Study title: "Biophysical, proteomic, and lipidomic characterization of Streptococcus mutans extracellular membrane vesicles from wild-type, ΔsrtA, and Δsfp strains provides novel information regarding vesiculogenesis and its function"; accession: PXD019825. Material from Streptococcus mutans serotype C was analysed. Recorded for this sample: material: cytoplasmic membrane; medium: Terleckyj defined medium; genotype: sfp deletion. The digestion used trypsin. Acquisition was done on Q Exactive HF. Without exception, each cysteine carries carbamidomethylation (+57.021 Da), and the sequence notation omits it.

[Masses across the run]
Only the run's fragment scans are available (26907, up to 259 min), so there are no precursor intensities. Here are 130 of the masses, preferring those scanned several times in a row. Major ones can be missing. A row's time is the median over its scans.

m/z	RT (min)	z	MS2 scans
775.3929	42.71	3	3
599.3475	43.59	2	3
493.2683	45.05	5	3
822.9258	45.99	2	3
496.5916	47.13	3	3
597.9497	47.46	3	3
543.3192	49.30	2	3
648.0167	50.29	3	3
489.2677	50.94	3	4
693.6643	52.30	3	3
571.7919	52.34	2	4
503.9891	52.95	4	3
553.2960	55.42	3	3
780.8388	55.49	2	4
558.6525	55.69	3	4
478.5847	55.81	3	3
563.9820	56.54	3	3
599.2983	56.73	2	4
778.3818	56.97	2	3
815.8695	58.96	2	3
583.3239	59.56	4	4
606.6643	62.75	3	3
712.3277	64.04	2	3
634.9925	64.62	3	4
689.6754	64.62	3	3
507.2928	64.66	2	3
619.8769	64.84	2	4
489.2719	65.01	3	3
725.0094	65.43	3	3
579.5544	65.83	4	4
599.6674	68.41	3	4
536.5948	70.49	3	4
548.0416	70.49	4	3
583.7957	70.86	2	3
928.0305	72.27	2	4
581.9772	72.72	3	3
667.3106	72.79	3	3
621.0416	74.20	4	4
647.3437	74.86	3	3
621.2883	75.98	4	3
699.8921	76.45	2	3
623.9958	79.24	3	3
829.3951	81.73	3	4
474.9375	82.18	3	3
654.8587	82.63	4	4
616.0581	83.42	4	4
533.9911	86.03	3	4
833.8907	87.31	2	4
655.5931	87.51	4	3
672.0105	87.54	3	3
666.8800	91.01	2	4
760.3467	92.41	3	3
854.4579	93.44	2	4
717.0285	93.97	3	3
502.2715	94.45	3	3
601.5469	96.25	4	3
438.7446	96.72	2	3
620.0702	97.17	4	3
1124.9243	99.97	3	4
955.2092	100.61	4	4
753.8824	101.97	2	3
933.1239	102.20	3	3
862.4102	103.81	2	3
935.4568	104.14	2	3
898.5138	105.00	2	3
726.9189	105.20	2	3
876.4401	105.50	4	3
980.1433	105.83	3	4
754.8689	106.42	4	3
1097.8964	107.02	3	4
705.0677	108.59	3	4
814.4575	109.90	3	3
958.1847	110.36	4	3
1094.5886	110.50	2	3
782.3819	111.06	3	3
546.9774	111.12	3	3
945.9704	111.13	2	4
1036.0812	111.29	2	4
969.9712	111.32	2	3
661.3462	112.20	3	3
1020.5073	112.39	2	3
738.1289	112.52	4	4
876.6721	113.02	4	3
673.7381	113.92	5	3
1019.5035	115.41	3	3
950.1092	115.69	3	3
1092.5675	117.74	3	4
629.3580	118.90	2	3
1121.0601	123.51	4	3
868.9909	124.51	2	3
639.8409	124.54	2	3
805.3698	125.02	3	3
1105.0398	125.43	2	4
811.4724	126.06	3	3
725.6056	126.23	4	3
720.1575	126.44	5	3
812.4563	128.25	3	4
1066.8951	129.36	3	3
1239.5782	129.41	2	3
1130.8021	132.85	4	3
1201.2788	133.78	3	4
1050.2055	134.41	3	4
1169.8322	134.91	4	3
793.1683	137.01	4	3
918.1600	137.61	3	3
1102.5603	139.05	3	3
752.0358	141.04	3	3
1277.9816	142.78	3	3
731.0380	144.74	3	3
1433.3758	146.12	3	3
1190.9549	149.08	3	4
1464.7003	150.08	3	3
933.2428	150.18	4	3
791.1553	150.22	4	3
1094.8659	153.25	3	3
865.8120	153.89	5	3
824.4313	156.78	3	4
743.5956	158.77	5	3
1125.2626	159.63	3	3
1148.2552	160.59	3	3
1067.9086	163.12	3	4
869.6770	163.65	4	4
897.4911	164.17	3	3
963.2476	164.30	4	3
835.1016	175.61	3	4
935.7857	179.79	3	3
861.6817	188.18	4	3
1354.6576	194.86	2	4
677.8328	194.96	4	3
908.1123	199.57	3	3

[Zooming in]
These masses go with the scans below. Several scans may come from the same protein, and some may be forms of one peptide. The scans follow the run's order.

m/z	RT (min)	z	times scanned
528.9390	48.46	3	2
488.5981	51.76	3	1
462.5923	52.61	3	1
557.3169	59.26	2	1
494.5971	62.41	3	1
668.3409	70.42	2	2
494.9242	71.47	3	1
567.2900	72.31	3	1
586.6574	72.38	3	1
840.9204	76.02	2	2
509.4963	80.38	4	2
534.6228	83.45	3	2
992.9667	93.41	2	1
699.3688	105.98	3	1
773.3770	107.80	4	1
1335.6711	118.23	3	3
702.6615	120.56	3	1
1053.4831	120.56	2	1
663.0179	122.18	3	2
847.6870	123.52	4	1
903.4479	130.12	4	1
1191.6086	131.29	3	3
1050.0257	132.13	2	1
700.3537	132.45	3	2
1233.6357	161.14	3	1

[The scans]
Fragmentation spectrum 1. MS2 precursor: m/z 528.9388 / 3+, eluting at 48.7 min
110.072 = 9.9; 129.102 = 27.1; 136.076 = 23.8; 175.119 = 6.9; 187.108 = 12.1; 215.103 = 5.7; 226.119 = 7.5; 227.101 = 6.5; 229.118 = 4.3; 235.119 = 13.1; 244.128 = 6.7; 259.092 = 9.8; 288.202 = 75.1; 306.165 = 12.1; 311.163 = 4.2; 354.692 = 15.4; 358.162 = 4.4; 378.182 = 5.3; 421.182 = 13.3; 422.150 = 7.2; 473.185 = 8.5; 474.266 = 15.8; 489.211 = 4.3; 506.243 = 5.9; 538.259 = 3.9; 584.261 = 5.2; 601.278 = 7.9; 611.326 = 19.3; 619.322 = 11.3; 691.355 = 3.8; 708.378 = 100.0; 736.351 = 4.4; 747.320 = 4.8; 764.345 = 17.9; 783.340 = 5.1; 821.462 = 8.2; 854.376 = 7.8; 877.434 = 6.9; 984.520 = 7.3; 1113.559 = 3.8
Ranked matches:
1) KDVEEYIPHADLR (0.99)
From: Small ribosomal subunit protein uS9 (rpsI, Q8DW97)
Matched peaks: 175.119 [y1], 288.202 [y2], 474.266 [y4], 611.326 [y5], 306.165 [y5++], 708.378 [y6], 354.692 [y6++], 821.462 [y7], 984.520 [y8], 1113.559 [y9], 244.128 [b2], 601.278 [b5], 764.345 [b6], 877.434 [b7], 691.355 [y6-NH3], 226.119 [b2-H2O], 227.101 [b2-NH3], 584.261 [b5-NH3], 747.320 [b6-NH3], 736.351 [a6], 187.108 [internal DV-CO], 215.103 [internal DV], 229.118 [internal VE], 235.119 [internal PH], 259.092 [internal EE], 358.162 [internal VEE], 421.182 [internal PHAD], 473.185 [internal DVEE], 110.072 [imm(H)], 136.076 [imm(Y)]
Probable co-eluting peptide: TVHAEMNALIQCAK, charge 3, m/z 529.27; its peaks: 378.182 [y3], 538.259 [b5], 619.322 [y5], 783.340 [b7], 854.376 [b8]

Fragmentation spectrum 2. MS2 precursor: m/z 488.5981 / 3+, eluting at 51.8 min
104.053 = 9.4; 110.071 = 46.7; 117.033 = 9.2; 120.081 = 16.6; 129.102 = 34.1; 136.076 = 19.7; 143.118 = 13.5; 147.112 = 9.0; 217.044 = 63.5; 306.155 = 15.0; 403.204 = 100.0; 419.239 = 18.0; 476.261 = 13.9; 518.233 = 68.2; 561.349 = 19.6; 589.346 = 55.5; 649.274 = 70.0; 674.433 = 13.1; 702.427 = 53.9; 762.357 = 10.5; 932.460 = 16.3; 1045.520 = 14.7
Ranked matches:
1) IPAHIGIIMDGNGR (0.99)
From: Isoprenyl transferase (uppS, Q8DSJ7)
Matched peaks: 403.204 [y4], 518.233 [y5], 649.274 [y6], 762.357 [y7], 932.460 [y9], 419.239 [b4], 589.346 [b6], 702.427 [b7], 561.349 [a6], 674.433 [a7], 306.155 [internal PAH], 476.261 [internal PAHIG], 104.053 [imm(M)], 110.071 [imm(H)]

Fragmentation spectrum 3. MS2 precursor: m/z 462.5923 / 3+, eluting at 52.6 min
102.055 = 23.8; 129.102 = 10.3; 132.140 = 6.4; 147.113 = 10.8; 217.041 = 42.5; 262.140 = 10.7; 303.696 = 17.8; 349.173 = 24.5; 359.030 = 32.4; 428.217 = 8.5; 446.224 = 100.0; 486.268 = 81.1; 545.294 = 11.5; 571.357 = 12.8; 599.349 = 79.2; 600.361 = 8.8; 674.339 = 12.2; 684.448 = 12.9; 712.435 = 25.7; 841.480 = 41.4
Ranked matches:
1) RLSELLEVPSDK (0.99)
From: ABC transporter ATP-binding protein (IGS65_002910, A0AAX1K4M4)
Matched peaks: 147.113 [y1], 262.140 [y2], 349.173 [y3], 446.224 [y4], 545.294 [y5], 674.339 [y6], 486.268 [b4], 599.349 [b5], 712.435 [b6], 841.480 [b7], 129.102 [y1-H2O], 428.217 [y4-H2O], 571.357 [a5], 102.055 [imm(E)]

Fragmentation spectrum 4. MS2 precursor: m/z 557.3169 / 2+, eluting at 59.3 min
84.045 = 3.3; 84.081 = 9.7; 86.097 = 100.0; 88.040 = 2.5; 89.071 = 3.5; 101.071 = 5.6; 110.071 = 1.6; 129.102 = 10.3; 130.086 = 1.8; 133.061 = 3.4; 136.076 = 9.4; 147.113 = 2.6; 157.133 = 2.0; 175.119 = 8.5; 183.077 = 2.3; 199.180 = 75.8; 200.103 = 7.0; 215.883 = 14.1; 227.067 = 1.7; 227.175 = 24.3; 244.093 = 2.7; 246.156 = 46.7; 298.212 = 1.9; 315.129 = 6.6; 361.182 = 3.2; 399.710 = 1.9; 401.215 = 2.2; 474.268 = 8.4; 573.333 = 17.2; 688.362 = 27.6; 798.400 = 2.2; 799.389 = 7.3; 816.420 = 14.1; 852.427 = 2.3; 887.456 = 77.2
Ranked matches:
1) LIAQDVLDAR (0.99)
From: Isoprenyl transferase (uppS, Q8DSJ7)
Matched peaks: 175.119 [y1], 246.156 [y2], 361.182 [y3], 474.268 [y4], 573.333 [y5], 688.362 [y6], 816.420 [y7], 887.456 [y8], 227.175 [b2], 298.212 [b3], 799.389 [y7-NH3], 399.710 [y7-H2O++], 199.180 [a2], 200.103 [internal AQ], 244.093 [internal QD], 315.129 [internal AQD], 84.045 [imm(Q-NH3)], 86.097 [imm(L/I)], 88.040 [imm(D)], 101.071 [imm(Q)]

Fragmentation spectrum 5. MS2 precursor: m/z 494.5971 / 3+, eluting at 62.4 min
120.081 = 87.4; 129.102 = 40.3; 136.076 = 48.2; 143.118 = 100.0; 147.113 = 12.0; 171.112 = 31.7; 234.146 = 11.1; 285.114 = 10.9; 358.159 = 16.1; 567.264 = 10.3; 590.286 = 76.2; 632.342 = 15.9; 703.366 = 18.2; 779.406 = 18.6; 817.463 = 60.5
Ranked matches:
1) KGEIFGFLGSNGAGK (0.90)
From: ABC transporter ATP-binding protein (IGS65_002910, A0AAX1K4M4)
Matched peaks: 147.113 [y1], 590.286 [y7], 703.366 [y8], 632.342 [b6], 779.406 [b7], 129.102 [y1-H2O], 143.118 [internal LG-CO], 171.112 [internal LG], 120.081 [imm(F)]

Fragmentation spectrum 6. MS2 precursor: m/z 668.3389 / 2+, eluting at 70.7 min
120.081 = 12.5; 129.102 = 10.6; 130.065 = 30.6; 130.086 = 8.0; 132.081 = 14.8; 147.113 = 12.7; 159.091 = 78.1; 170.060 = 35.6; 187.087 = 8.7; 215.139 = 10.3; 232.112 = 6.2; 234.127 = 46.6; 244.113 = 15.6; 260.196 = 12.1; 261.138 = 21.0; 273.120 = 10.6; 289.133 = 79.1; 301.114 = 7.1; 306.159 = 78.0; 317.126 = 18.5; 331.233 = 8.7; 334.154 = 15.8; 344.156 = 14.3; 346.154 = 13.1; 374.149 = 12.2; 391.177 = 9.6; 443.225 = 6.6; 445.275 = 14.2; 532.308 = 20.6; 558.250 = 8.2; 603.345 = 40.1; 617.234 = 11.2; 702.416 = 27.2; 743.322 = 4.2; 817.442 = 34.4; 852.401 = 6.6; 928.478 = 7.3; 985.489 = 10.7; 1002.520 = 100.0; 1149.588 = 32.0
Ranked matches:
1) WFGQDVASNAIK (0.99)
From: ABC transporter, glutamine binding protein (SMU_1177c, Q8DTY4)
Matched peaks: 147.113 [y1], 260.196 [y2], 331.233 [y3], 445.275 [y4], 532.308 [y5], 603.345 [y6], 702.416 [y7], 817.442 [y8], 1002.520 [y10], 1149.588 [y11], 334.154 [b2], 391.177 [b3], 129.102 [y1-H2O], 130.086 [y1-NH3], 928.478 [y9-NH3], 985.489 [y10-NH3], 617.234 [b5-NH3], 306.159 [a2], 273.120 [internal ASN], 301.114 [internal GQD], 344.156 [internal ASNA], 120.081 [imm(F)], 159.091 [imm(W)]

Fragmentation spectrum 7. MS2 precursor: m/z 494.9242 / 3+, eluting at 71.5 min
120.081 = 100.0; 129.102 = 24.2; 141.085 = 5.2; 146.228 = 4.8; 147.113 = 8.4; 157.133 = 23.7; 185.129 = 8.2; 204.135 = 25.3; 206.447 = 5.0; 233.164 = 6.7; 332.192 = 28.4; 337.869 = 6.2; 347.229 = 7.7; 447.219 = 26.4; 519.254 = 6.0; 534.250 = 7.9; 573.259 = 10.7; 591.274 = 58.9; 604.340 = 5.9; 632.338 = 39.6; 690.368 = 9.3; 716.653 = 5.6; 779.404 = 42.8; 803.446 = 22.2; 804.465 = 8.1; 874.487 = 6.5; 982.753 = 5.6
Against scan 5, the neutral mass is about 0.98 Da heavier. Recurring here: that scan's b6, b7 and y1. Moved by the same mass: that scan's y7 to 591.274.
Ranked matches:
1) KGEIFGFLGSN[Deamidated]GAGK (0.99)
From: ABC transporter ATP-binding protein (IGS65_002910, A0AAX1K4M4)
Matched peaks: 147.113 [y1], 204.135 [y2], 332.192 [y4], 447.219 [y5], 534.250 [y6], 591.274 [y7], 632.338 [b6], 779.404 [b7], 129.102 [y1-H2O], 573.259 [y7-H2O], 519.254 [y11-H2O++], 874.487 [b8-H2O], 604.340 [a6], 120.081 [imm(F)]

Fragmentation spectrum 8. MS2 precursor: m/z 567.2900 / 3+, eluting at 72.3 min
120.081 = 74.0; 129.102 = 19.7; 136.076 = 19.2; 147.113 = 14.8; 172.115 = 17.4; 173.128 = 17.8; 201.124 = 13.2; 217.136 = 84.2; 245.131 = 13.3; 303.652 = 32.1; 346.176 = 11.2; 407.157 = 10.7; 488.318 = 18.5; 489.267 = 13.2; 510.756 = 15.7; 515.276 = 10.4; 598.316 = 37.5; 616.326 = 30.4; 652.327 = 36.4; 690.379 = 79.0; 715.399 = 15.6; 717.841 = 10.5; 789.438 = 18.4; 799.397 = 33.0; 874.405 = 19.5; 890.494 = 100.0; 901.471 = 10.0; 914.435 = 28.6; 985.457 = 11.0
Ranked matches: unidentified

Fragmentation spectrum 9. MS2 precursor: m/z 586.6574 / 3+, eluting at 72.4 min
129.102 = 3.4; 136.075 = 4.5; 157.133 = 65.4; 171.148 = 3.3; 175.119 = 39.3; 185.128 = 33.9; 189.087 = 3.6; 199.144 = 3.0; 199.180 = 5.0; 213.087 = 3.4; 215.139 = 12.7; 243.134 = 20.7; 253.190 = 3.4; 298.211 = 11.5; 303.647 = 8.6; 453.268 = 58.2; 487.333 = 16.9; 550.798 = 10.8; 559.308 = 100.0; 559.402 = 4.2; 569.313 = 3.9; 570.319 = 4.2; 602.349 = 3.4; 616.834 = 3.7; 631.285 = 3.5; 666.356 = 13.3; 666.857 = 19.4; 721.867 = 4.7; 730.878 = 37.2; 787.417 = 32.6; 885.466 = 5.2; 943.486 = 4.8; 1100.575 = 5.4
Ranked matches:
1) ALLEVDPDFRDALKR (0.99)
From: Small ribosomal subunit protein uS9 (rpsI, Q8DW97)
Matched peaks: 175.119 [y1], 487.333 [y4], 453.268 [y7++], 559.308 [y9++], 666.356 [y11++], 730.878 [y12++], 787.417 [y13++], 185.128 [b2], 298.211 [b3], 1100.575 [y9-NH3], 550.798 [y9-NH3++], 721.867 [y12-H2O++], 157.133 [a2], 213.087 [internal DP], 215.139 [internal LE-CO], 243.134 [internal LE], 631.285 [internal PDFRD], 666.857 [y11++ iso1]

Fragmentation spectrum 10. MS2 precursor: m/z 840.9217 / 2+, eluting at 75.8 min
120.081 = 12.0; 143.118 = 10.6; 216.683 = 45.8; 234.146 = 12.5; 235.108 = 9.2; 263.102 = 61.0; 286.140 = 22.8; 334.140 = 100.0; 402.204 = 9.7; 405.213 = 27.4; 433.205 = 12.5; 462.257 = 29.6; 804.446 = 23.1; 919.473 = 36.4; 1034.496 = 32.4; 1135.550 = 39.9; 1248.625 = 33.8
Ranked matches: no reliable match

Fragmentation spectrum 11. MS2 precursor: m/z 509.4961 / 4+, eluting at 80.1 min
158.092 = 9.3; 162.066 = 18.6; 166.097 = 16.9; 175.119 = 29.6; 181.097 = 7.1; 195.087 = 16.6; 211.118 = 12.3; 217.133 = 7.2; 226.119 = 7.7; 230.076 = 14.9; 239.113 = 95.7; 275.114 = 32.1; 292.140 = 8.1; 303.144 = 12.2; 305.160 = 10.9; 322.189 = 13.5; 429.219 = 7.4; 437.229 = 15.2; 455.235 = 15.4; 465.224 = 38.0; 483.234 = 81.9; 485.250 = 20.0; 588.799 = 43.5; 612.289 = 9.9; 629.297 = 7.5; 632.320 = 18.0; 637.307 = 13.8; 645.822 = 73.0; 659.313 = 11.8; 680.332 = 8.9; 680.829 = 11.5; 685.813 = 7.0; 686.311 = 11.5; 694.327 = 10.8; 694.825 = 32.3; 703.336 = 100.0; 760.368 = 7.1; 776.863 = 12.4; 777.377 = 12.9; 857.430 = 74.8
Ranked matches: no peptide assigned

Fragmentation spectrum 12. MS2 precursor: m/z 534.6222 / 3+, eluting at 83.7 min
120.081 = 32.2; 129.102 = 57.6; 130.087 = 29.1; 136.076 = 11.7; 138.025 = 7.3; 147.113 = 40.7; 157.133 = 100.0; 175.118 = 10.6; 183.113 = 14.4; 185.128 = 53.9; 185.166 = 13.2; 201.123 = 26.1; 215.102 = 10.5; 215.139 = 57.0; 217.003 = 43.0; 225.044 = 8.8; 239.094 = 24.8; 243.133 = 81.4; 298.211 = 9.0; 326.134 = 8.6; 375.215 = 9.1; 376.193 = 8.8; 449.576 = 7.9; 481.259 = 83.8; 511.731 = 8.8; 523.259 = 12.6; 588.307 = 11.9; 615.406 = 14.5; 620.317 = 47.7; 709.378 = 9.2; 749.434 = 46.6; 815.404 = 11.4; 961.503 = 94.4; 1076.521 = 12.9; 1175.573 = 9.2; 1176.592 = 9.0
Relative to scan 9, the neutral mass is about 156.11 Da lighter. Recurring here: that scan's b2 and b3. Shifted by that mass, divided by the ion's charge: that scan's y7++ to 375.215 (y6++ here), y9++ to 481.259 (y8++ here), y11++ to 588.307 (y10++ here), y13++ to 709.378 (y12++ here).
Ranked matches:
1) ALLEVDPDFRDALK (0.99)
From: Small ribosomal subunit protein uS9 (rpsI, Q8DW97)
Matched peaks: 147.113 [y1], 749.434 [y6], 375.215 [y6++], 961.503 [y8], 481.259 [y8++], 1076.521 [y9], 588.307 [y10++], 709.378 [y12++], 185.128 [b2], 298.211 [b3], 129.102 [y1-H2O], 130.087 [y1-NH3], 157.133 [a2], 215.102 [internal VD], 215.139 [internal LE-CO], 243.133 [internal LE], 120.081 [imm(F)]

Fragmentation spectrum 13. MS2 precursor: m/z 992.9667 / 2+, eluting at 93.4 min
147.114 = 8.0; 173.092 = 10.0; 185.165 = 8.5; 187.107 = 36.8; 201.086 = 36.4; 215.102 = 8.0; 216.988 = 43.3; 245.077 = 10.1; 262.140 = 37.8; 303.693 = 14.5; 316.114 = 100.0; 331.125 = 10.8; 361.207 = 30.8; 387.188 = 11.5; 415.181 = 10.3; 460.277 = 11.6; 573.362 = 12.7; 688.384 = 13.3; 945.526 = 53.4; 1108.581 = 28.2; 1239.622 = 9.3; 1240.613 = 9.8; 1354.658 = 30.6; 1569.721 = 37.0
Ranked matches: no confident match
Seems to contain ions of: AEDVSQDMYGSIDLVVDK, charge 2, m/z 992.46; its peaks: 147.114 [y1], 201.086 [b2], 262.140 [y2], 316.114 [b3], 361.207 [y3], 415.181 [b4], 460.277 [y4], 573.362 [y5], 688.384 [y6], 945.526 [y9], 1108.581 [y10], 1239.622 [y11], 1354.658 [y12]

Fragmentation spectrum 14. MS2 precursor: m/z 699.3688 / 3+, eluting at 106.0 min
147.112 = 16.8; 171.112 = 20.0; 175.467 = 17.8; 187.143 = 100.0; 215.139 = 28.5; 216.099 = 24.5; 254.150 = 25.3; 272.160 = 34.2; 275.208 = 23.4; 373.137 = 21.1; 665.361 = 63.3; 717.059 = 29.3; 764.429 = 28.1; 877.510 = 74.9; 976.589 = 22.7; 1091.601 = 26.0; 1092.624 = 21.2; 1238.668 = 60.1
Ranked matches:
1) GITLTNEEFDVLVNEFKK (0.99)
From: YdbC family protein (IGS65_004240, A0AAX1K5E2)
Matched peaks: 147.112 [y1], 275.208 [y2], 665.361 [y5], 764.429 [y6], 877.510 [y7], 976.589 [y8], 1091.601 [y9], 1238.668 [y10], 171.112 [b2], 272.160 [b3], 254.150 [b3-H2O], 187.143 [internal IT-CO], 215.139 [internal IT], 216.099 [internal TN], 373.137 [internal NEE]

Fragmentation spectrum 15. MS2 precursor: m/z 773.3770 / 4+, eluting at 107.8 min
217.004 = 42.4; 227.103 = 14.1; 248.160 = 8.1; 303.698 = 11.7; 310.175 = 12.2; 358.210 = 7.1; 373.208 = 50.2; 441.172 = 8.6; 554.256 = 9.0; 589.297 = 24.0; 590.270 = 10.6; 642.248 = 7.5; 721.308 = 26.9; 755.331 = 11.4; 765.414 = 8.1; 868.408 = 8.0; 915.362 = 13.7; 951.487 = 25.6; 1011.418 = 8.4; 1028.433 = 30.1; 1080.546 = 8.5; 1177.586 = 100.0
Ranked matches:
1) LEHYGYQDLGMLIDKSFENYQQALSK (0.60)
From: Uncharacterized protein (SMU_1764c, Q8DSL6), if the peptide is right
Matched peaks: 951.487 [y8], 1080.546 [y9]

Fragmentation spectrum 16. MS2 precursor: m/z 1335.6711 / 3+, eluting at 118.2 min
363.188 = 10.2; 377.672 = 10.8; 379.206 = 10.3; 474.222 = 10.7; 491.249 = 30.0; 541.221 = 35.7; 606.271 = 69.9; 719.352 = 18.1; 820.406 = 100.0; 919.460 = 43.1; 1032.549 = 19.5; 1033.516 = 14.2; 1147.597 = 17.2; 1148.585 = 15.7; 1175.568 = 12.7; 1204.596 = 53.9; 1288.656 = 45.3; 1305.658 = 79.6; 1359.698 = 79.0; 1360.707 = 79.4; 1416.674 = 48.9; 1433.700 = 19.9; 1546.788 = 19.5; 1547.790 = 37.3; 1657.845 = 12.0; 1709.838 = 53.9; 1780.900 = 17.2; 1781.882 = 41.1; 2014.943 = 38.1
Ranked matches: no reliable match

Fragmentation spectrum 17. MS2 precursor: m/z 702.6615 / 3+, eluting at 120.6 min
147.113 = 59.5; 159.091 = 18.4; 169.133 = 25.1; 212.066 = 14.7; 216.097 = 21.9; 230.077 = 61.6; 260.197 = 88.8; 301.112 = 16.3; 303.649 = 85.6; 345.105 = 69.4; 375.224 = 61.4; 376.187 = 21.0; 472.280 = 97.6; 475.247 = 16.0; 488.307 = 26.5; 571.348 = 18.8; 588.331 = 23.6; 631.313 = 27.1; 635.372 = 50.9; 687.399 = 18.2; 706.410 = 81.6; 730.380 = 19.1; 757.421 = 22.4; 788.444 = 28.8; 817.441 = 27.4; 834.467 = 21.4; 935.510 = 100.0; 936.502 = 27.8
Ranked matches:
1) DNDASQYETFTQAFIDLK (0.99)
From: ABC transporter, glutamine binding protein (SMU_1177c, Q8DTY4)
Matched peaks: 147.113 [y1], 260.197 [y2], 375.224 [y3], 488.307 [y4], 635.372 [y5], 706.410 [y6], 834.467 [y7], 935.510 [y8], 230.077 [b2], 345.105 [b3], 817.441 [y7-NH3], 212.066 [b2-H2O], 216.097 [internal SQ], 301.112 [internal NDA], 376.187 [internal FID]
Probable co-eluting peptide: M[Oxidation]LADLAVNDAAAFTVLADAAK, charge 3, m/z 703.03; its peaks: 475.247 [y5], 588.331 [y6], 631.313 [b6], 687.399 [y7], 730.380 [b7]

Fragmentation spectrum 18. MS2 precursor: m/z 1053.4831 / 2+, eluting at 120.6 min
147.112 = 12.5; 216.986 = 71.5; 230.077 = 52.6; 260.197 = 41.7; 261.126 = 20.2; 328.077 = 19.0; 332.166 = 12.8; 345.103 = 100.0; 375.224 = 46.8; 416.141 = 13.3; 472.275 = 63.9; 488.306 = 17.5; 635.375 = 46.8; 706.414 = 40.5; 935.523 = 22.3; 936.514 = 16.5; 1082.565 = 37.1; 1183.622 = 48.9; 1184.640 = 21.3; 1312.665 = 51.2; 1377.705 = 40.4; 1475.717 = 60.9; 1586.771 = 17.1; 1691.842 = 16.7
Same neutral mass as scan 17, in a different charge state and at about the same time. The peaks in common include that scan's b3, y1, y2, y3, y4, y5, y6 and y8.
Ranked matches:
1) DNDASQYETFTQAFIDLK (0.99)
From: ABC transporter, glutamine binding protein (SMU_1177c, Q8DTY4)
Matched peaks: 147.112 [y1], 260.197 [y2], 375.224 [y3], 488.306 [y4], 635.375 [y5], 706.414 [y6], 935.523 [y8], 1183.622 [y10], 1312.665 [y11], 230.077 [b2], 345.103 [b3], 416.141 [b4], 1586.771 [y13-NH3], 328.077 [b3-NH3]

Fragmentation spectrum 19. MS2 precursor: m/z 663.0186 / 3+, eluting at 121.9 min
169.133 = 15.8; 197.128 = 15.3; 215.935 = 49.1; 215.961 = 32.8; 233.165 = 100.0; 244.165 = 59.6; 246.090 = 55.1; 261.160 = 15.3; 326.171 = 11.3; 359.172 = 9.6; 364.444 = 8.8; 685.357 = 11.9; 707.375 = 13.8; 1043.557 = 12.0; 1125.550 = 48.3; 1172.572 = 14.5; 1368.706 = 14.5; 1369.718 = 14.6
Ranked matches:
1) FIMNLPVEFFDKYVPK (0.90)
From: Isoprenyl transferase (uppS, Q8DSJ7)
Matched peaks: 244.165 [y2], 1043.557 [y8], 1368.706 [y11], 261.160 [b2], 233.165 [a2], 169.133 [internal PV-CO], 197.128 [internal PV], 246.090 [internal MN], 326.171 [internal PVE], 359.172 [internal IMN], 1369.718 [y11 iso1]

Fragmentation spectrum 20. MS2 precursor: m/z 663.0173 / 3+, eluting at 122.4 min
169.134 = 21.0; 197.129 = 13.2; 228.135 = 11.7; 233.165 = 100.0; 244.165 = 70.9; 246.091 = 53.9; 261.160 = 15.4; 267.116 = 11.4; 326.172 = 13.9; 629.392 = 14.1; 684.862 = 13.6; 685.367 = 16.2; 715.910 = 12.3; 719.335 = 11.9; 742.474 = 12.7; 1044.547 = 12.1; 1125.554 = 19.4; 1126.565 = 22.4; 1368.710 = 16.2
The same precursor as scan 19. The peaks in common include that scan's b2, y2 and y11.
Ranked matches:
1) FIMNLPVEFFDKYVPK (0.60)
From: Isoprenyl transferase (uppS, Q8DSJ7), if the peptide is right
Matched peaks: 244.165 [y2], 1368.710 [y11], 684.862 [y11++], 261.160 [b2], 233.165 [a2], 169.134 [internal PV-CO], 197.129 [internal PV], 228.135 [internal NL], 246.091 [internal MN], 326.172 [internal PVE], 685.367 [y11++ iso1]

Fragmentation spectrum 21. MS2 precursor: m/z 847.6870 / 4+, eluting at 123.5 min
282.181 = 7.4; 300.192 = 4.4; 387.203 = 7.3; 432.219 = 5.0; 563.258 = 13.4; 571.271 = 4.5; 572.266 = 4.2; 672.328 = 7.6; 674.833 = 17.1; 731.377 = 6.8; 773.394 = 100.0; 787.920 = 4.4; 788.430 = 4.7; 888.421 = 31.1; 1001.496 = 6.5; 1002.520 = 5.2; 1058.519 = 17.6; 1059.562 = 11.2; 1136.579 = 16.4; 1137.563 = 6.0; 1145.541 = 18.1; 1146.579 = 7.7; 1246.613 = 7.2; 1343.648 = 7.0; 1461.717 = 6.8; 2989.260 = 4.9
Ranked matches:
1) VSIVCALQHQPDLIILDEPTSGLDPLMQER (0.90)
From: ABC transporter ATP-binding protein (IGS65_002910, A0AAX1K4M4)
Matched peaks: 432.219 [y3], 563.258 [y4], 773.394 [y6], 387.203 [y6++], 888.421 [y7], 1001.496 [y8], 1058.519 [y9], 1145.541 [y10], 1246.613 [y11], 1343.648 [y12], 672.328 [y12++], 300.192 [b3], 1136.579 [b10], 674.833 [b12++], 1461.717 [b13], 731.377 [b13++], 787.920 [b14++], 282.181 [b3-H2O], 571.271 [internal PTSGLD]

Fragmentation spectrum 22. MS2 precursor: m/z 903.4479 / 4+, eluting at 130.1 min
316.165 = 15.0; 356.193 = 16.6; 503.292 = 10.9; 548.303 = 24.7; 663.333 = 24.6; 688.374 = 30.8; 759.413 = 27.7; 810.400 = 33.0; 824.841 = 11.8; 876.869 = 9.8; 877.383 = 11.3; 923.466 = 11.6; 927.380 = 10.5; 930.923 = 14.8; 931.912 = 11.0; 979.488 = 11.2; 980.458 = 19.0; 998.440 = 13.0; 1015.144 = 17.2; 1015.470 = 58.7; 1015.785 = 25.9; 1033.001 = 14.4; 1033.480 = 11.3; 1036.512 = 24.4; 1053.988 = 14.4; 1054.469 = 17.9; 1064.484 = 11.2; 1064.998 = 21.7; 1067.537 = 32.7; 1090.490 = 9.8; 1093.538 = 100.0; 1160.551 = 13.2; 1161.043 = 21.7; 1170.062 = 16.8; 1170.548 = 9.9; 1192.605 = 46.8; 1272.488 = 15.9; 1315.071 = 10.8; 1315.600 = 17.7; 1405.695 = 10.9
Ranked matches:
1) LVINQPFAVTSTEGSYDVFVNVVGGGYAGQSGAIR plus a potassium ion in place of a proton (+37.956 Da), site not determined (0.40)
From: Small ribosomal subunit protein uS9 (rpsI, Q8DW97), if the peptide is right
Matched peaks: 503.292 [y5], 688.374 [y7], 759.413 [y8], 979.488 [y10], 1036.512 [y11], 1093.538 [y12], 1192.605 [y13], 1405.695 [y15], 1170.548 [y23++], 316.165 [internal PFA], 356.193 [internal INQ]

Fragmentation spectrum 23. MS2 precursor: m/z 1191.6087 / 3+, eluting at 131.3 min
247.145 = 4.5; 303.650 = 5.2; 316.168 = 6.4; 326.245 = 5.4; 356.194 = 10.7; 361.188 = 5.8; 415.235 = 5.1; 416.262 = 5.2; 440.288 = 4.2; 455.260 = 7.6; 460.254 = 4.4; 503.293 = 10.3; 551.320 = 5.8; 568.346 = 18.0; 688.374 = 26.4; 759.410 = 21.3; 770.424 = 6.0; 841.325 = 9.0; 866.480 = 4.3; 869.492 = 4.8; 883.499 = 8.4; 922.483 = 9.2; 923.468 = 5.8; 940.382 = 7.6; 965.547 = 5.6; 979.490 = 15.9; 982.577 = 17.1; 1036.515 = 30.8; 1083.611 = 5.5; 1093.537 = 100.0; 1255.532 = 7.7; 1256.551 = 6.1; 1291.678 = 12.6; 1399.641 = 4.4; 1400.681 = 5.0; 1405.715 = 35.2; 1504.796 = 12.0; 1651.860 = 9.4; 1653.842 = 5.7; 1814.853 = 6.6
Ranked matches:
1) LVINQPFAVTSTEGSYDVFVNVVGGGYAGQSGAIR (0.99)
From: Small ribosomal subunit protein uS9 (rpsI, Q8DW97)
Matched peaks: 416.262 [y4], 503.293 [y5], 688.374 [y7], 759.410 [y8], 922.483 [y9], 979.490 [y10], 1036.515 [y11], 1093.537 [y12], 1291.678 [y14], 1405.715 [y15], 1504.796 [y16], 1651.860 [y17], 326.245 [b3], 440.288 [b4], 568.346 [b5], 883.499 [b8], 982.577 [b9], 1083.611 [b10], 551.320 [b5-NH3], 866.480 [b8-NH3], 965.547 [b9-NH3], 247.145 [internal VF], 316.168 [internal PFA], 356.194 [internal INQ], 361.188 [internal FVN], 415.235 [internal PFAV], 455.260 [internal VINQ], 460.254 [internal VFVN]

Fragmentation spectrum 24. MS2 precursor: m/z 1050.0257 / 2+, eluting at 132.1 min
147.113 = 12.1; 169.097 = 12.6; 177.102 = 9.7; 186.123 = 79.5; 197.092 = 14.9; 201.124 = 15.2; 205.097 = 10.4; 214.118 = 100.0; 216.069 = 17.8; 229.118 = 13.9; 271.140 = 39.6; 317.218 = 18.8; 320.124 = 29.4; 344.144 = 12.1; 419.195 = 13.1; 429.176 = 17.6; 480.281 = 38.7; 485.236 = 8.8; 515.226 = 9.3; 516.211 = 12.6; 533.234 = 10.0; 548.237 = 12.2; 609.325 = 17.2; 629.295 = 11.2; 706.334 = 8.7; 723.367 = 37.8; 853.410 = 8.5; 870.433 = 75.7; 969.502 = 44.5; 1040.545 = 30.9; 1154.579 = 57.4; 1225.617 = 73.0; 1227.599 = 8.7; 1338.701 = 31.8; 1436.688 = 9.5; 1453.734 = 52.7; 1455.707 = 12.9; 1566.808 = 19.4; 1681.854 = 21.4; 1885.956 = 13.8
Ranked matches:
1) NVGFDIDLANAVFNEYGIK (0.99)
From: ABC transporter, glutamine binding protein (SMU_1177c, Q8DTY4)
Matched peaks: 147.113 [y1], 317.218 [y3], 480.281 [y4], 609.325 [y5], 723.367 [y6], 870.433 [y7], 969.502 [y8], 1040.545 [y9], 1154.579 [y10], 1225.617 [y11], 1338.701 [y12], 1453.734 [y13], 1566.808 [y14], 1681.854 [y15], 214.118 [b2], 271.140 [b3], 533.234 [b5], 706.334 [y6-NH3], 853.410 [y7-NH3], 197.092 [b2-NH3], 515.226 [b5-H2O], 516.211 [b5-NH3], 629.295 [b6-NH3], 186.123 [a2], 177.102 [internal GF-CO], 201.124 [internal DI-CO], 205.097 [internal GF], 229.118 [internal DI], 320.124 [internal GFD], 344.144 [internal DID], 419.195 [internal VGFD]

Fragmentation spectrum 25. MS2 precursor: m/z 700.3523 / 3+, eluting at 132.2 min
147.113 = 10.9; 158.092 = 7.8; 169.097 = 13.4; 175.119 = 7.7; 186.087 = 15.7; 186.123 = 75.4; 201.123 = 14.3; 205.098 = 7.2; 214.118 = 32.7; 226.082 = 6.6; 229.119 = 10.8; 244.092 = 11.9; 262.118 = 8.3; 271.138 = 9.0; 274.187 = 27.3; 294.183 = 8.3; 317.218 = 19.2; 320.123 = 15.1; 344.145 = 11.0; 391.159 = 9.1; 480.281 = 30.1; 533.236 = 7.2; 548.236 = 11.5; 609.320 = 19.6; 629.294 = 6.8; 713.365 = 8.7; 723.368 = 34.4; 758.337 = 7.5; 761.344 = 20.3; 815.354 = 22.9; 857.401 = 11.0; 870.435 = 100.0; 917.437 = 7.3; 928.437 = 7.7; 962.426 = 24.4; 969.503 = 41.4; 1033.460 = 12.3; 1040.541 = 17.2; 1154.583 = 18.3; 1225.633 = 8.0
Same neutral mass as scan 24, in a different charge state and at about the same time. The peaks in common include that scan's y3, y4, y5, y6, y7, y8, y9 and y10.
Ranked matches:
1) NVGFDIDLANAVFNEYGIK (0.99)
From: ABC transporter, glutamine binding protein (SMU_1177c, Q8DTY4)
Matched peaks: 147.113 [y1], 317.218 [y3], 480.281 [y4], 609.320 [y5], 723.368 [y6], 870.435 [y7], 969.503 [y8], 1040.541 [y9], 1154.583 [y10], 214.118 [b2], 271.138 [b3], 533.236 [b5], 761.344 [b7], 629.294 [b6-NH3], 857.401 [b8-NH3], 928.437 [b9-NH3], 186.123 [a2], 158.092 [internal AN-CO], 186.087 [internal AN], 205.098 [internal GF], 226.082 [internal NE-H2O], 229.119 [internal DI], 244.092 [internal NE], 262.118 [internal FN], 320.123 [internal GFD], 344.145 [internal DID], 391.159 [internal FNE]
Probable co-eluting peptide: VTAEVAAAINEAFGSFDDFK, charge 3, m/z 701.34; its peaks: 201.123 [b2], 294.183 [y2], 758.337 [y6], 815.354 [y7], 962.426 [y8], 1033.460 [y9]

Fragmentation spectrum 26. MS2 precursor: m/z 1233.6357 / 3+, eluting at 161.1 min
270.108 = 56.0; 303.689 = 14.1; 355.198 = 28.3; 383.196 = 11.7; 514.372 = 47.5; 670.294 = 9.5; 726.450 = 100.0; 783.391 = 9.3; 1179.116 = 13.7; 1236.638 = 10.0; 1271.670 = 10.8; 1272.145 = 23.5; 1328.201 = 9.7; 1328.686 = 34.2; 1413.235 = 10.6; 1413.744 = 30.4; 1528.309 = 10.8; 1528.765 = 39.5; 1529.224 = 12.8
Ranked matches:
1) FNPGDITEGLIADYLMTSNLPYLYRDPDLIIR (0.60)
From: Isoprenyl transferase (uppS, Q8DSJ7), if the peptide is right
Matched peaks: 514.372 [y4], 726.450 [y6], 1271.670 [y21++], 1328.201 [y22++], 1413.235 [y24++], 1528.309 [y26++], 270.108 [internal PGD], 383.196 [internal PGDI], 1413.744 [y24++ iso1]

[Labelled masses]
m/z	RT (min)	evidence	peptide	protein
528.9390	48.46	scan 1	KDVEEYIPHADLR	rpsI
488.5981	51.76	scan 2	IPAHIGIIMDGNGR	uppS
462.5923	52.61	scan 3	RLSELLEVPSDK	ABC transporter ATP-binding protein (A0AAX1K4M4)
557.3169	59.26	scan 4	LIAQDVLDAR	uppS
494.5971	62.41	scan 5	KGEIFGFLGSNGAGK	ABC transporter ATP-binding protein (A0AAX1K4M4)
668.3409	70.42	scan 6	WFGQDVASNAIK	ABC transporter, glutamine binding protein (Q8DTY4)
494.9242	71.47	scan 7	KGEIFGFLGSN[Deamidated]GAGK	ABC transporter ATP-binding protein (A0AAX1K4M4)
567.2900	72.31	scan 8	unlabelled	-
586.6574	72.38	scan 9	ALLEVDPDFRDALKR	rpsI
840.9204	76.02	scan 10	unlabelled	-
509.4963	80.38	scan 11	unlabelled	-
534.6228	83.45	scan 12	ALLEVDPDFRDALK	rpsI
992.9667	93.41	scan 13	unlabelled	-
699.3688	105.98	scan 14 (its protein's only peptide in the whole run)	GITLTNEEFDVLVNEFKK	YdbC family protein (A0AAX1K5E2) (rests on one peptide)
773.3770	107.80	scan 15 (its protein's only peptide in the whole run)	LEHYGYQDLGMLIDKSFENYQQALSK (uncertain)	Uncharacterized protein (Q8DSL6), if the peptide is right (rests on one peptide)
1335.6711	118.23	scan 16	unlabelled	-
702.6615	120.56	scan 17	DNDASQYETFTQAFIDLK	ABC transporter, glutamine binding protein (Q8DTY4)
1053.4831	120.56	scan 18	DNDASQYETFTQAFIDLK	ABC transporter, glutamine binding protein (Q8DTY4)
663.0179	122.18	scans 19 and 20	FIMNLPVEFFDKYVPK	uppS
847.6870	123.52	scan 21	VSIVCALQHQPDLIILDEPTSGLDPLMQER	ABC transporter ATP-binding protein (A0AAX1K4M4)
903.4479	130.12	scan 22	LVINQPFAVTSTEGSYDVFVNVVGGGYAGQSGAIR, carrying a potassium ion in place of a proton (+37.956 Da) at an undetermined site (only a guess)	rpsI, if the peptide is right
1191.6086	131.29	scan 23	LVINQPFAVTSTEGSYDVFVNVVGGGYAGQSGAIR	rpsI
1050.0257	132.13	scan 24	NVGFDIDLANAVFNEYGIK	ABC transporter, glutamine binding protein (Q8DTY4)
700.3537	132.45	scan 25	NVGFDIDLANAVFNEYGIK	ABC transporter, glutamine binding protein (Q8DTY4)
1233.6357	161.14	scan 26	FNPGDITEGLIADYLMTSNLPYLYRDPDLIIR (uncertain)	uppS, if the peptide is right

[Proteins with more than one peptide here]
- Scans 1, 9, 12 and 23: 4 peptides of Small ribosomal subunit protein uS9 (rpsI, Q8DW97). These scans cover residues 33-80 and 86-100 of its 130 residues. Scan 22 may belong here too.
- Scans 2, 4 and 19: 3 peptides of Isoprenyl transferase (uppS, Q8DSJ7). These scans cover residues 16-29, 83-98 and 156-165 of its 249 residues. Scans 20 and 26 may belong here too.
- Scans 3, 5, 7 and 21: 3 peptides of ABC transporter ATP-binding protein (IGS65_002910, A0AAX1K4M4). These scans cover residues 34-48, 119-130 and 143-172 of its 286 residues.
- Scans 6, 17, 18, 24 and 25: 3 peptides of ABC transporter, glutamine binding protein (SMU_1177c, Q8DTY4). These scans cover residues 62-80, 174-191 and 265-276 of its 277 residues.